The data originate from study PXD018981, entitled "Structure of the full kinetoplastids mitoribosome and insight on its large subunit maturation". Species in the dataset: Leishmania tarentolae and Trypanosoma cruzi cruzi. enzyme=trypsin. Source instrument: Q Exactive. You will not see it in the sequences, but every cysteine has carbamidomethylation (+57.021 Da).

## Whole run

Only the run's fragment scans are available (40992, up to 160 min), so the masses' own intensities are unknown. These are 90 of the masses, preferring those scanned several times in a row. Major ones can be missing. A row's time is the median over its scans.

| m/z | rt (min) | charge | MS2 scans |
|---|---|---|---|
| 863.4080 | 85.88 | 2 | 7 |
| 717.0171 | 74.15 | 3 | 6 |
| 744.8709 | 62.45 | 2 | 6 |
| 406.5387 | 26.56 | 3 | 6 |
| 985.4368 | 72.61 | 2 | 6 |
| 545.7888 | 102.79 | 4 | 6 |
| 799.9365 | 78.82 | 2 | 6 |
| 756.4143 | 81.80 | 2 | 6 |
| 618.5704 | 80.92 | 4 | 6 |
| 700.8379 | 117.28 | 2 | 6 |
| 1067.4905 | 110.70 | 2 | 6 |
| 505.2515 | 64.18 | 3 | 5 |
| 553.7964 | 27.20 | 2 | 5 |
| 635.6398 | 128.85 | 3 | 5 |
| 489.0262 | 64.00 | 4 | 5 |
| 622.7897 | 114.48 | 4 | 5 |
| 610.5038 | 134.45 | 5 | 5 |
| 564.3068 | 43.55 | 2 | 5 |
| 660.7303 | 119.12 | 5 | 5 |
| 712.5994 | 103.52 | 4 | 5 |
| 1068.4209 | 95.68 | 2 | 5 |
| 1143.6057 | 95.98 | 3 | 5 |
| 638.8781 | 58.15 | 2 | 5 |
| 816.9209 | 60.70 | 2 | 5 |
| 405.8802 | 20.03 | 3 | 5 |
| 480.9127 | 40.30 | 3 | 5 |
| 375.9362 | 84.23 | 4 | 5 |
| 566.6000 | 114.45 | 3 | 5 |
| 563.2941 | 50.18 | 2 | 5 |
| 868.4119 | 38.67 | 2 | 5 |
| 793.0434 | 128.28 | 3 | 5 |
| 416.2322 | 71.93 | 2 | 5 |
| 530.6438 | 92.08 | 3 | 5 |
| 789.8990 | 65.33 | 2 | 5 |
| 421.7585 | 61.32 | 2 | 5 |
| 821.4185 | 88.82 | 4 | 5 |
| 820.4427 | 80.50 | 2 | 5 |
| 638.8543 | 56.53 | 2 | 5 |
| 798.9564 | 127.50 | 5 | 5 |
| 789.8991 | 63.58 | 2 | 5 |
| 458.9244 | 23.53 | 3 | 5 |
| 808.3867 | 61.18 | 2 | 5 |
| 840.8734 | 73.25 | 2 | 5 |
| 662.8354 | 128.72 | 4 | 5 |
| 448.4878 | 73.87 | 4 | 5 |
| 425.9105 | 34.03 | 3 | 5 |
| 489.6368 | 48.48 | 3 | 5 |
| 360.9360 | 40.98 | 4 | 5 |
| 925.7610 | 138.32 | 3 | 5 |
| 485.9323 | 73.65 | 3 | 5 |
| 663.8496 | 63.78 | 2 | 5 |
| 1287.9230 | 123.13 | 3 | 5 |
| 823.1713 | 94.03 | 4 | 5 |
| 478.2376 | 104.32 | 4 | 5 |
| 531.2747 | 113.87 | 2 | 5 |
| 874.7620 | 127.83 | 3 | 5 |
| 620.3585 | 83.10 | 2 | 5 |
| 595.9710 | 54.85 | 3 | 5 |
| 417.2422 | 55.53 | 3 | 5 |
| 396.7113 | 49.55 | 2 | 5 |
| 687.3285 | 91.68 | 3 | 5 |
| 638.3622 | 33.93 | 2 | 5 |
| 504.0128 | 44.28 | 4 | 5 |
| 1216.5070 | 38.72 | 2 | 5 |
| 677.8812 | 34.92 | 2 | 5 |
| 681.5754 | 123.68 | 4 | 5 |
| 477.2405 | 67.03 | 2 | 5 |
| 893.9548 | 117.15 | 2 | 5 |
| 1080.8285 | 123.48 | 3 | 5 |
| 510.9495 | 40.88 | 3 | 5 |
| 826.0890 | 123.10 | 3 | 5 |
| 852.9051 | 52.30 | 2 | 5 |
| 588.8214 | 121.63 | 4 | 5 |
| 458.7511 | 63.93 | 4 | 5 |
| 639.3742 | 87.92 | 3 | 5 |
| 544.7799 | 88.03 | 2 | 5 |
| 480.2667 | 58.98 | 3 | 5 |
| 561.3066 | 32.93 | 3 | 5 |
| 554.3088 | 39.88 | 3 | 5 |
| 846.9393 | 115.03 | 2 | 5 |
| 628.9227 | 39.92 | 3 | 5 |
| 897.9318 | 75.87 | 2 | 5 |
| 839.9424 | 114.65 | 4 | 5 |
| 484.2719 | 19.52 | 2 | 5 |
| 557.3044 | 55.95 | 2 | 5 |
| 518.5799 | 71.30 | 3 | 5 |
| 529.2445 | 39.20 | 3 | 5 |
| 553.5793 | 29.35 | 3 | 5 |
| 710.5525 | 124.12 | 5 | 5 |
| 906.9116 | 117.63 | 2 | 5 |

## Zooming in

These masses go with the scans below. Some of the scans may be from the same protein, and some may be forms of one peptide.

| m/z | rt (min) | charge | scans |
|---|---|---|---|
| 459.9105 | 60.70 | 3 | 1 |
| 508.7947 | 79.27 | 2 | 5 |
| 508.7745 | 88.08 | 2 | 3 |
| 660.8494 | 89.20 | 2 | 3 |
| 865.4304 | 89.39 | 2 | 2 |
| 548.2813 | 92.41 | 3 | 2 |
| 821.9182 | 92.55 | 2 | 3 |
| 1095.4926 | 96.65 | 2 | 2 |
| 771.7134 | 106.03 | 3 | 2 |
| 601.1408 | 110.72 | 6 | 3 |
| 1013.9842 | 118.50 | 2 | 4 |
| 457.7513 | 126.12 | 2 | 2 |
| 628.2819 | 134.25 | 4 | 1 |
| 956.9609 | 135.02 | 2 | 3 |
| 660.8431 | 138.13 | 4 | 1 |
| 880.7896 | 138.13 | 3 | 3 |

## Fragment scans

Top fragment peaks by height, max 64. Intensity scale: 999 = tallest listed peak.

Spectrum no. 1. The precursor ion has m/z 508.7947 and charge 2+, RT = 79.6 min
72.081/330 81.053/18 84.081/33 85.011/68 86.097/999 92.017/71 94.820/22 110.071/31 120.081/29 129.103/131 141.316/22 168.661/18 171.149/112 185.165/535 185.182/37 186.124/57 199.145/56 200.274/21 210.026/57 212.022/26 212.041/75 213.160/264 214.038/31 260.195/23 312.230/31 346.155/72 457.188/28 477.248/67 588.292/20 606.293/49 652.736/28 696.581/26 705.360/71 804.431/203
Fragment ions:
* 260.195 = y(2) +KL
* 477.248 = y(4) +CG
* 606.293 = y(5) +E
* 705.360 = y(6) +V
* 804.431 = y(7) +V
* 213.160 = b(2) +IV
* 312.230 = b(3) +V
* 185.165 = a(2)
* 171.149 = VV-CO internal
* 186.124 = GK internal
* 199.145 = VV internal
* 346.155 = CGK internal
* 72.081 = immonium V
* 84.081 = immonium K-NH3
* 86.097 = immonium L/I
Rank 1: IVVVECGKL
How sure: 99%

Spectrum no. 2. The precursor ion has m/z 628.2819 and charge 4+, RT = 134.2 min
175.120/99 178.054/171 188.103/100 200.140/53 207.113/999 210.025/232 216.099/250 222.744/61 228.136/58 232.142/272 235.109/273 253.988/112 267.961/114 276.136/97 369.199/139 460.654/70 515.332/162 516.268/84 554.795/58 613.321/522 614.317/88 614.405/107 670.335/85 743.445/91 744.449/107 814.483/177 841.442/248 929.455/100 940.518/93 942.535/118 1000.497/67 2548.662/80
Fragment ions: none made
Rank 1: unknown

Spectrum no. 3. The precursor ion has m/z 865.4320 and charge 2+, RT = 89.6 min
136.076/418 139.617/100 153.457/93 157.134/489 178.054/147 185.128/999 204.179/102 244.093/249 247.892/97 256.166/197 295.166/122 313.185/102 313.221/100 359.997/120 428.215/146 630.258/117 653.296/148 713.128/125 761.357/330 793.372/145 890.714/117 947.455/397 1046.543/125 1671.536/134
Fragment ions:
* 295.166 = y(2) +YL
* 761.357 = y(7)
* 947.455 = y(9) +SV
* 185.128 = b(2) +LA
* 256.166 = b(3) +A
* 313.185 = b(4) +G
* 428.215 = b(5) +D
* 157.134 = a(2)
* 244.093 = DQ internal
* 136.076 = immonium Y
Rank 1: LAAGDQQVSVGHNTGYL
How sure: 99%

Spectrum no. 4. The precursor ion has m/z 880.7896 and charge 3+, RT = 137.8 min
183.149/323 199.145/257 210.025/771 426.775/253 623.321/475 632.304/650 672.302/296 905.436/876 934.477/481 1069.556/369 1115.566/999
Fragment ions:
* 632.304 = y(6)
* 905.436 = y(9) +TTA
* 1115.566 = y(11) +PL
* 199.145 = b(2) +VV
* 672.302 = b(6)
Rank 1: VVDGWDVVKAIEDVPLTTAGEAAER
How sure: 90%

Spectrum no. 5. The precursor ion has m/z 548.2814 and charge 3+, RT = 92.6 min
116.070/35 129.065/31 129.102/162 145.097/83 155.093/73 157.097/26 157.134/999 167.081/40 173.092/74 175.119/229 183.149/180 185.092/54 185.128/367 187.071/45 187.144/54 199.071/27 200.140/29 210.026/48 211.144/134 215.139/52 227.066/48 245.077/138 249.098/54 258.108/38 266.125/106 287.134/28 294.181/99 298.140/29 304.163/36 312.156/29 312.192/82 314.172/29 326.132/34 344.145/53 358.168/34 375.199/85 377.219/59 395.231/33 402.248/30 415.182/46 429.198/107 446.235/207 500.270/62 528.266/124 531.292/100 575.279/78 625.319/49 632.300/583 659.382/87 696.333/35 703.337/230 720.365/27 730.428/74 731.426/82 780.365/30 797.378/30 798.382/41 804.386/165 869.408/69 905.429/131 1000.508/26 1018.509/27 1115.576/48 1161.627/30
Against scan 4, the neutral mass is about 997.52 Da lighter. Recurring here: that scan's y(6), y(9) and y(11).
Fragment ions:
* 175.119 = y(1) +R
* 304.163 = y(2) +E
* 375.199 = y(3) +A
* 446.235 = y(4) +A
* 575.279 = y(5) +E
* 632.300 = y(6) +G
* 703.337 = y(7) +A
* 804.386 = y(8) +T
* 905.429 = y(9) +T
* 1018.509 = y(10) +L
* 1115.576 = y(11) +P
* 185.128 = b(2) +AI
* 314.172 = b(3) +E
* 429.198 = b(4) +D
* 528.266 = b(5) +V
* 625.319 = b(6) +P
* 287.134 = y(2)-NH3
* 358.168 = y(3)-NH3
* 1000.508 = y(10)-H2O
* 157.134 = a(2)
* 500.270 = a(5)
* 129.065 = AG internal
* 145.097 = TA-CO internal
* 173.092 = TA internal
* 183.149 = PL-CO internal
* 187.071 = GE internal
* 187.144 = LT-CO internal
* 211.144 = PL internal
* 215.139 = LT internal
* 227.066 = ED-H2O internal
* 245.077 = ED internal
* 258.108 = AGE internal
* 294.181 = PLT-H2O internal
* 312.156 = DVP internal
* 312.192 = PLT internal
* 326.132 = EDV-H2O internal
* 344.145 = EDV internal
Rank 1: AIEDVPLTTAGEAAER
How sure: 99%
Likely interfering peptide: HQTLSETLAKELNR [z=3] - b(2) 266.125, y(3) 402.248, y(4) 531.292, y(5) 659.382, b(6) 696.333, b(7) 797.378

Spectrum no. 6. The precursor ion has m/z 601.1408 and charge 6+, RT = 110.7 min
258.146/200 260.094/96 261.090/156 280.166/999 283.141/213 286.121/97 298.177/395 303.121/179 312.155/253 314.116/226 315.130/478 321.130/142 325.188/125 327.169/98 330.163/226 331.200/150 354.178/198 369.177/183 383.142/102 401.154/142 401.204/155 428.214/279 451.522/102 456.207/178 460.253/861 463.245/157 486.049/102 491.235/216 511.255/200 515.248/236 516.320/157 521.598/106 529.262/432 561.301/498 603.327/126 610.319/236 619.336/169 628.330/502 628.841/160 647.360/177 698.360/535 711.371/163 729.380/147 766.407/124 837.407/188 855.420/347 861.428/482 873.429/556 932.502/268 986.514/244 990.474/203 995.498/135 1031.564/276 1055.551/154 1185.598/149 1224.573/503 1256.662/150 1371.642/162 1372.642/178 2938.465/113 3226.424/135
Fragment ions: none made
Rank 1: not identified

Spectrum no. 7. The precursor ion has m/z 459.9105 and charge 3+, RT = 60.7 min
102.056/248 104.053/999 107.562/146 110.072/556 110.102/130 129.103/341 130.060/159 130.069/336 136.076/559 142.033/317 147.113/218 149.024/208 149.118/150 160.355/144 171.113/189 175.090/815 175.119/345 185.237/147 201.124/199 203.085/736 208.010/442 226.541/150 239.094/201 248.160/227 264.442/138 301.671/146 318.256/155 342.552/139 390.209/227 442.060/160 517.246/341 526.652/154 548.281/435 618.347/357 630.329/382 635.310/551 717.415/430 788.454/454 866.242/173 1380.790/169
Fragment ions:
* 175.119 = y(1) +R
* 390.209 = y(3) +TN
* 548.281 = y(5) +SA
* 635.310 = y(6) +S
* 517.246 = b(4)
* 630.329 = b(5) +L
Rank 1: CKDILLSSATNR
How sure: 99%

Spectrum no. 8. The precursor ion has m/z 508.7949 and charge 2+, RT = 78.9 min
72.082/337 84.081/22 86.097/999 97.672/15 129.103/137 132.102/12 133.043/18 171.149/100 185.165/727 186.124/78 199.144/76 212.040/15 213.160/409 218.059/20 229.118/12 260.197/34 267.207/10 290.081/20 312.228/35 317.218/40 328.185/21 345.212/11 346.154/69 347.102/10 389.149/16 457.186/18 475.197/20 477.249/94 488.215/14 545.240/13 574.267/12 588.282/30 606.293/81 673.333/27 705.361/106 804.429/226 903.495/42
The same precursor as scan 1. The peaks in common include scan 1's b(2), b(3), y(2), y(4), y(5), y(6) and y(7).
Fragment ions:
* 132.102 = y(1) +L
* 260.197 = y(2) +K
* 317.218 = y(3) +G
* 477.249 = y(4) +C
* 606.293 = y(5) +E
* 705.361 = y(6) +V
* 804.429 = y(7) +V
* 903.495 = y(8) +V
* 213.160 = b(2) +IV
* 312.228 = b(3) +V
* 588.282 = y(5)-H2O
* 185.165 = a(2)
* 171.149 = VV-CO internal
* 186.124 = GK internal
* 199.144 = VV internal
* 218.059 = CG internal
* 229.118 = VE internal
* 290.081 = EC internal
* 328.185 = VVE internal
* 346.154 = CGK internal
* 347.102 = ECG internal
* 389.149 = VEC internal
* 475.197 = ECGK internal
* 488.215 = VVEC internal
* 72.082 = immonium V
* 84.081 = immonium K-NH3
* 86.097 = immonium L/I
* 133.043 = immonium C(cam)
Rank 1: IVVVECGKL
How sure: 99%

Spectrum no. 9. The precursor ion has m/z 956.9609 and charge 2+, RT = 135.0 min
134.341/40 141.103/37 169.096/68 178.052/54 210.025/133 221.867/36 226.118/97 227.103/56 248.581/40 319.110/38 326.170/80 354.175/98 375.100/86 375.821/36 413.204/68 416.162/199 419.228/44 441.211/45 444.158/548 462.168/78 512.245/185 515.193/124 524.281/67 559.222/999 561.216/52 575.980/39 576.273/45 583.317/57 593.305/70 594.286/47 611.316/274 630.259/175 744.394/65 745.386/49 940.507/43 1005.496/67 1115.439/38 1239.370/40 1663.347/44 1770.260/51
Fragment ions: none made
Rank 1: unidentified

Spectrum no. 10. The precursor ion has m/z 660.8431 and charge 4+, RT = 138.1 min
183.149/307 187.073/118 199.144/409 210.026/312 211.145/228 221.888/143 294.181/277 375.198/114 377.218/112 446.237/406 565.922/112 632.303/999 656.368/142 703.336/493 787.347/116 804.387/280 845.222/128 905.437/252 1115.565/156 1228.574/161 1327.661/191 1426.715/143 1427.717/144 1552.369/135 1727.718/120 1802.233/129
The same neutral mass as scan 4, in a different charge state and at about the same time. Shared peaks include scan 4's b(2), y(6), y(9) and y(11).
Fragment ions:
* 375.198 = y(3) +AER
* 446.237 = y(4) +A
* 632.303 = y(6) +GE
* 703.336 = y(7) +A
* 804.387 = y(8) +T
* 905.437 = y(9) +T
* 1115.565 = y(11) +PL
* 199.144 = b(2) +VV
* 1426.715 = b(13)
* 787.347 = y(8)-NH3
* 183.149 = PL-CO internal
* 187.073 = GE internal
* 211.145 = PL internal
* 1427.717 = b(13) 13C
Rank 1: VVDGWDVVKAIEDVPLTTAGEAAER
How sure: 90%

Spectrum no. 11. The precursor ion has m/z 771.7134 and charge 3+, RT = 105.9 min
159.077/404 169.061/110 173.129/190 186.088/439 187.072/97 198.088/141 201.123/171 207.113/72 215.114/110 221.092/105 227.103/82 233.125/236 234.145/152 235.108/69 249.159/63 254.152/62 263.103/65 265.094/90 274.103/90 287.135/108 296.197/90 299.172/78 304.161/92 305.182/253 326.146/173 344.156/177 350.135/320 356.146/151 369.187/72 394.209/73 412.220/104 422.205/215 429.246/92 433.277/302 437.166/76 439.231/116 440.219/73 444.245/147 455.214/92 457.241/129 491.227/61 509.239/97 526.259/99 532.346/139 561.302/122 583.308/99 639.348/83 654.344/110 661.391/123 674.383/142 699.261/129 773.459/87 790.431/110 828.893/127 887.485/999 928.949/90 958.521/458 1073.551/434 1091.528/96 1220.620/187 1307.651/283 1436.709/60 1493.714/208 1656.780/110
Fragment ions:
* 234.145 = y(2) +SK
* 305.182 = y(3) +A
* 433.277 = y(4) +K
* 532.346 = y(5) +V
* 661.391 = y(6) +E
* 790.431 = y(7) +E
* 887.485 = y(8) +P
* 444.245 = y(8)(2+)
* 958.521 = y(9) +A
* 1073.551 = y(10) +D
* 1220.620 = y(11) +F
* 1307.651 = y(12) +S
* 1493.714 = y(14) +GE
* 1656.780 = y(15) +Y
* 828.893 = y(15)(2+)
* 928.949 = y(17)(2+) +SI
* 159.077 = b(2) +GT
* 344.156 = b(4) +GQ
* 457.241 = b(5) +L
* 198.088 = b(3)-H2O
* 326.146 = b(4)-H2O
* 439.231 = b(5)-H2O
* 440.219 = b(5)-NH3
* 526.259 = b(6)-H2O
* 639.348 = b(7)-H2O
* 429.246 = a(5)
* 169.061 = GE-H2O internal
* 173.129 = LS-CO internal
* 186.088 = GQ internal
* 187.072 = GE internal
* 201.123 = LS internal
* 207.113 = SF-CO internal
* 221.092 = YG internal
* 227.103 = PE internal
* 235.108 = SF internal
* 263.103 = FD internal
* 274.103 = GES internal
* 287.135 = TGQ internal
* 299.172 = GQL internal
* 350.135 = YGE internal
* 356.146 = PEE internal
* 437.166 = YGES internal
* 455.214 = PEEV internal
* 583.308 = PEEVK internal
* 654.344 = PEEVKA internal
Rank 1: GTGQLSIYGESFDAPEEVKASK
How sure: 99%
Likely interfering peptide: RPDFYQVGQHVDKSPEEWDVIKEER [z=4] - y(2) 304.161, b(3) 369.187, y(4) 561.302, y(5) 674.383, b(9) 1091.528

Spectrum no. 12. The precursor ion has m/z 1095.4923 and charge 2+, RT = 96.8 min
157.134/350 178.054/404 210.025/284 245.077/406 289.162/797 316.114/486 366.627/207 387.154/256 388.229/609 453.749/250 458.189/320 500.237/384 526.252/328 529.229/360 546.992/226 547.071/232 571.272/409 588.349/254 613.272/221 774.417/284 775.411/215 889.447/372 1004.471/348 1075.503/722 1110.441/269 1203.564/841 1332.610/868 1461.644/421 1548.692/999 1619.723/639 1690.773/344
Fragment ions:
* 289.162 = y(3) +GGR
* 388.229 = y(4) +V
* 588.349 = y(6) +TV
* 774.417 = y(8) +AD
* 889.447 = y(9) +D
* 1004.471 = y(10) +D
* 1075.503 = y(11) +A
* 1203.564 = y(13) +GA
* 1332.610 = y(14) +E
* 1461.644 = y(15) +E
* 1548.692 = y(16) +S
* 1619.723 = y(17) +A
* 1690.773 = y(18) +A
* 500.237 = b(5)
* 571.272 = b(6) +A
* 157.134 = a(2)
* 245.077 = DE internal
* 316.114 = DEA internal
* 387.154 = DEAA internal
Rank 1: ALDEAAASEEGAADDADTVVGGR
How sure: 99%

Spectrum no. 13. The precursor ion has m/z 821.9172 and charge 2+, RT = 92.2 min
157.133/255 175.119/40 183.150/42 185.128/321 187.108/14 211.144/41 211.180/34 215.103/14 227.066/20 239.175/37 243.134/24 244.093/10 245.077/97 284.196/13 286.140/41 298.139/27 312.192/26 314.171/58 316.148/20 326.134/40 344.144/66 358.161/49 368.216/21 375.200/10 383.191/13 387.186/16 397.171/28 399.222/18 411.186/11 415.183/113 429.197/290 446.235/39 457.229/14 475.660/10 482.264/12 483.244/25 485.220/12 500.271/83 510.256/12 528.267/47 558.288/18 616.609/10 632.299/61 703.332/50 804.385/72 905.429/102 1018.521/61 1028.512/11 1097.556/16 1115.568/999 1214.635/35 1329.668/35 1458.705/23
The same neutral mass as scan 5, in a different charge state and at about the same time. Recurring here: that scan's y(3), y(4), y(6), y(7), y(8), y(9), y(10) and y(11).
Fragment ions:
* 175.119 = y(1) +R
* 375.200 = y(3) +AE
* 446.235 = y(4) +A
* 632.299 = y(6) +GE
* 703.332 = y(7) +A
* 804.385 = y(8) +T
* 905.429 = y(9) +T
* 1018.521 = y(10) +L
* 1115.568 = y(11) +P
* 558.288 = y(11)(2+)
* 1214.635 = y(12) +V
* 1329.668 = y(13) +D
* 1458.705 = y(14) +E
* 185.128 = b(2) +AI
* 314.171 = b(3) +E
* 429.197 = b(4) +D
* 528.267 = b(5) +V
* 1097.556 = y(11)-H2O
* 411.186 = b(4)-H2O
* 510.256 = b(5)-H2O
* 157.133 = a(2)
* 500.271 = a(5)
* 183.150 = PL-CO internal
* 187.108 = DV-CO internal
* 211.144 = PL internal
* 215.103 = DV internal
* 227.066 = ED-H2O internal
* 243.134 = IE internal
* 245.077 = ED internal
* 312.192 = PLT internal
* 326.134 = EDV-H2O internal
* 344.144 = EDV internal
* 358.161 = IED internal
* 457.229 = IEDV internal
Rank 1: AIEDVPLTTAGEAAER
How sure: 99%

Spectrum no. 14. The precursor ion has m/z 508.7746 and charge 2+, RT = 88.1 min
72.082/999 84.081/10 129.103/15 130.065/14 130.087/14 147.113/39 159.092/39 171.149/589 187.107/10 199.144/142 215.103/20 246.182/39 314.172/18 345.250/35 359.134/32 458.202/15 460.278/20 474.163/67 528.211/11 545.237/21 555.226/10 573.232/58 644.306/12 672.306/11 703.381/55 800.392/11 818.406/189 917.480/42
Fragment ions:
* 147.113 = y(1) +K
* 246.182 = y(2) +V
* 345.250 = y(3) +V
* 460.278 = y(4) +D
* 703.381 = y(6) +GW
* 818.406 = y(7) +D
* 917.480 = y(8) +V
* 199.144 = b(2) +VV
* 314.172 = b(3) +D
* 672.306 = b(6) +GWD
* 129.103 = y(1)-H2O
* 130.087 = y(1)-NH3
* 800.392 = y(7)-H2O
* 171.149 = a(2)
* 644.306 = a(6)
* 187.107 = VD-CO internal
* 215.103 = VD internal
* 359.134 = DGW internal
* 458.202 = VDGW internal
* 474.163 = DGWD internal
* 72.082 = immonium V
* 84.081 = immonium K-NH3
* 159.092 = immonium W
Rank 1: VVDGWDVVK
How sure: 99%

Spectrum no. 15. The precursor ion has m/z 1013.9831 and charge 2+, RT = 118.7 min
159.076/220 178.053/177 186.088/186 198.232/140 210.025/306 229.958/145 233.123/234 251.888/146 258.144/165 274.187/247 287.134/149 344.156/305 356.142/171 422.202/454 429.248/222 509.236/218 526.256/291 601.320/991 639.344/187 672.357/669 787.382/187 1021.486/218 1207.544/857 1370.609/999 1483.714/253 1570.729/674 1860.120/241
Compared with scan 11, this peptide measures about 286.17 Da lighter. Recurring here: that scan's b(2) and b(4). Shifted by that mass: that scan's y(8) to 601.320 (y(5) here), y(9) to 672.357 (y(6) here), y(10) to 787.382 (y(7) here), y(12) to 1021.486 (y(9) here), y(14) to 1207.544 (y(11) here).
Fragment ions:
* 601.320 = y(5)
* 672.357 = y(6) +A
* 787.382 = y(7) +D
* 1021.486 = y(9) +SF
* 1207.544 = y(11) +GE
* 1370.609 = y(12) +Y
* 1570.729 = y(14) +SI
* 159.076 = b(2) +GT
* 344.156 = b(4) +GQ
* 526.256 = b(6)-H2O
* 639.344 = b(7)-H2O
* 186.088 = GQ internal
* 287.134 = TGQ internal
Rank 1: GTGQLSIYGESFDAPEEVK
How sure: 99%

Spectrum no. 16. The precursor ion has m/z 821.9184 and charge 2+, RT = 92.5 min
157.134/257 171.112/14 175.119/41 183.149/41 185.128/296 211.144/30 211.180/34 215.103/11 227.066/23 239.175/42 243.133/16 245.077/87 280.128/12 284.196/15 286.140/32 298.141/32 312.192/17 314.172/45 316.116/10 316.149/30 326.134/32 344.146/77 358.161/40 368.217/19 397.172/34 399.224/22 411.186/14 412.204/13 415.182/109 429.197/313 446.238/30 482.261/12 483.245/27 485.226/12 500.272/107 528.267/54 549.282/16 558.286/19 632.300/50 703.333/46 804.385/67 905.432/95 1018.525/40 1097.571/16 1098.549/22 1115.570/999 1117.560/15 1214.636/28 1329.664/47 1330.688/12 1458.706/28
The same neutral mass as scan 5, at another charge and at about the same time. Recurring here: scan 5's y(1), y(4), y(6), y(7), y(8), y(9), y(10) and y(11).
Fragment ions:
* 175.119 = y(1) +R
* 446.238 = y(4) +AAE
* 632.300 = y(6) +GE
* 703.333 = y(7) +A
* 804.385 = y(8) +T
* 905.432 = y(9) +T
* 1018.525 = y(10) +L
* 1115.570 = y(11) +P
* 558.286 = y(11)(2+)
* 1214.636 = y(12) +V
* 1329.664 = y(13) +D
* 1458.706 = y(14) +E
* 185.128 = b(2) +AI
* 314.172 = b(3) +E
* 429.197 = b(4) +D
* 528.267 = b(5) +V
* 1098.549 = y(11)-NH3
* 549.282 = y(11)-H2O(2+)
* 411.186 = b(4)-H2O
* 157.134 = a(2)
* 500.272 = a(5)
* 183.149 = PL-CO internal
* 211.144 = PL internal
* 215.103 = DV internal
* 227.066 = ED-H2O internal
* 243.133 = IE internal
* 245.077 = ED internal
* 312.192 = PLT internal
* 326.134 = EDV-H2O internal
* 344.146 = EDV internal
* 358.161 = IED internal
Rank 1: AIEDVPLTTAGEAAER
How sure: 99%

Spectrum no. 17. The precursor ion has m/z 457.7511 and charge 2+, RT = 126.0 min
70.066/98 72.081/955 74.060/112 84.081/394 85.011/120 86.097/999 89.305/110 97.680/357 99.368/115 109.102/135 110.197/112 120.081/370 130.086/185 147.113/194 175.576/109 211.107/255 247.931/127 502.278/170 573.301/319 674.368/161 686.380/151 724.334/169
Fragment ions:
* 147.113 = y(1) +K
* 573.301 = y(5)
* 686.380 = y(6) +L
* 130.086 = y(1)-NH3
* 211.107 = b(2)-H2O
* 72.081 = immonium V
* 74.060 = immonium T
* 84.081 = immonium K-NH3
* 86.097 = immonium L/I
Rank 1: EVLTSHTK
How sure: 90%

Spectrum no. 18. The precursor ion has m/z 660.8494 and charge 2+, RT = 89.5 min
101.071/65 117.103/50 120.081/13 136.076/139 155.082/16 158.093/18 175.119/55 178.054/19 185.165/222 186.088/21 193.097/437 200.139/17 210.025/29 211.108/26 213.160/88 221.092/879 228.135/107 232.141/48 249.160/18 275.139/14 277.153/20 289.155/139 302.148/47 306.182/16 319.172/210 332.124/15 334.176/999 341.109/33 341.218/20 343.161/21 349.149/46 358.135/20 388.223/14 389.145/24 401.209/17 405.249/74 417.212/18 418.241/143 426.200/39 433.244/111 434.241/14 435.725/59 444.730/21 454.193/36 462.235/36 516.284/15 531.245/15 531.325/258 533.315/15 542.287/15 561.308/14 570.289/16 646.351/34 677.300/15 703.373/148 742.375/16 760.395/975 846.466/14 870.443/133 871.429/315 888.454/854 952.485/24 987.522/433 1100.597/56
Fragment ions:
* 175.119 = y(1) +R
* 232.141 = y(2) +G
* 319.172 = y(3) +S
* 418.241 = y(4) +V
* 531.325 = y(5) +I
* 646.351 = y(6) +D
* 703.373 = y(7) +G
* 760.395 = y(8) +G
* 888.454 = y(9) +Q
* 444.730 = y(9)(2+)
* 987.522 = y(10) +V
* 1100.597 = y(11) +L
* 221.092 = b(2) +GY
* 334.176 = b(3) +L
* 433.244 = b(4) +V
* 561.308 = b(5) +Q
* 158.093 = y(1)-NH3
* 302.148 = y(3)-NH3
* 870.443 = y(9)-H2O
* 871.429 = y(9)-NH3
* 435.725 = y(9)-H2O(2+)
* 193.097 = a(2)
* 306.182 = a(3)
* 405.249 = a(4)
* 185.165 = LV-CO internal
* 186.088 = QG internal
* 200.139 = VQ-CO internal
* 213.160 = LV internal
* 228.135 = VQ internal
* 249.160 = YL-CO internal
* 277.153 = YL internal
* 341.218 = LVQ internal
* 343.161 = GGDI internal
* 358.135 = QGGD internal
* 101.071 = immonium Q
* 136.076 = immonium Y
Rank 1: GYLVQGGDIVSGR
How sure: 99%

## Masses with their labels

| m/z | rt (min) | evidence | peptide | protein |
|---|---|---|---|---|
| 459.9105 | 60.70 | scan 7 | CKDILLSSATNR | Metallo-beta-lactamase family protein-like protein (A0A640KI35) |
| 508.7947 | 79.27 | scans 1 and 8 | IVVVECGKL | Cyclophilin-like protein (A0A640KWL3) |
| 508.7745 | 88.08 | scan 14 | VVDGWDVVK | Cyclophilin-like protein (A0A640KWL3) |
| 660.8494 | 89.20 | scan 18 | GYLVQGGDIVSGR | Cyclophilin-like protein (A0A640KWL3) |
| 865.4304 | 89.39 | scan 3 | LAAGDQQVSVGHNTGYL | Metallo-beta-lactamase family protein-like protein (A0A640KI35) |
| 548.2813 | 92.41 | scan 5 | AIEDVPLTTAGEAAER | Cyclophilin-like protein (A0A640KWL3) |
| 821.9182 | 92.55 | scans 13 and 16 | AIEDVPLTTAGEAAER | Cyclophilin-like protein (A0A640KWL3) |
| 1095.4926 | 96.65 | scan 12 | ALDEAAASEEGAADDADTVVGGR | Metallo-beta-lactamase family protein-like protein (A0A640KI35) |
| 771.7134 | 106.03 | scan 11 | GTGQLSIYGESFDAPEEVKASK | Cyclophilin-like protein (A0A640KWL3) |
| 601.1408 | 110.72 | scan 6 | unlabelled | - |
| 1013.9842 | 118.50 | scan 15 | GTGQLSIYGESFDAPEEVK | Cyclophilin-like protein (A0A640KWL3) |
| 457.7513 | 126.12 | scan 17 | EVLTSHTK | Ubiquitin-protein ligase (A0A7J6Y1I1) |
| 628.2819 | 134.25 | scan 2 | unlabelled | - |
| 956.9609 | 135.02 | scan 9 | unlabelled | - |
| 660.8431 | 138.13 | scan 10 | VVDGWDVVKAIEDVPLTTAGEAAER | Cyclophilin-like protein (A0A640KWL3) |
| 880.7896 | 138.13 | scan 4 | VVDGWDVVKAIEDVPLTTAGEAAER | Cyclophilin-like protein (A0A640KWL3) |

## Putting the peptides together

- Scans 1, 4, 5, 8, 10, 11, 13, 14, 15, 16 and 18: 7 peptides of Cyclophilin-like protein (LtaPh_3632100, A0A640KWL3). These scans cover residues 210-244 and 286-319 of its 319 residues.
- Scans 3, 7 and 12: 3 peptides of Metallo-beta-lactamase family protein-like protein (LtaPh_2308000, A0A640KI35). These scans cover residues 212-234, 249-260 and 363-379 of its 379 residues.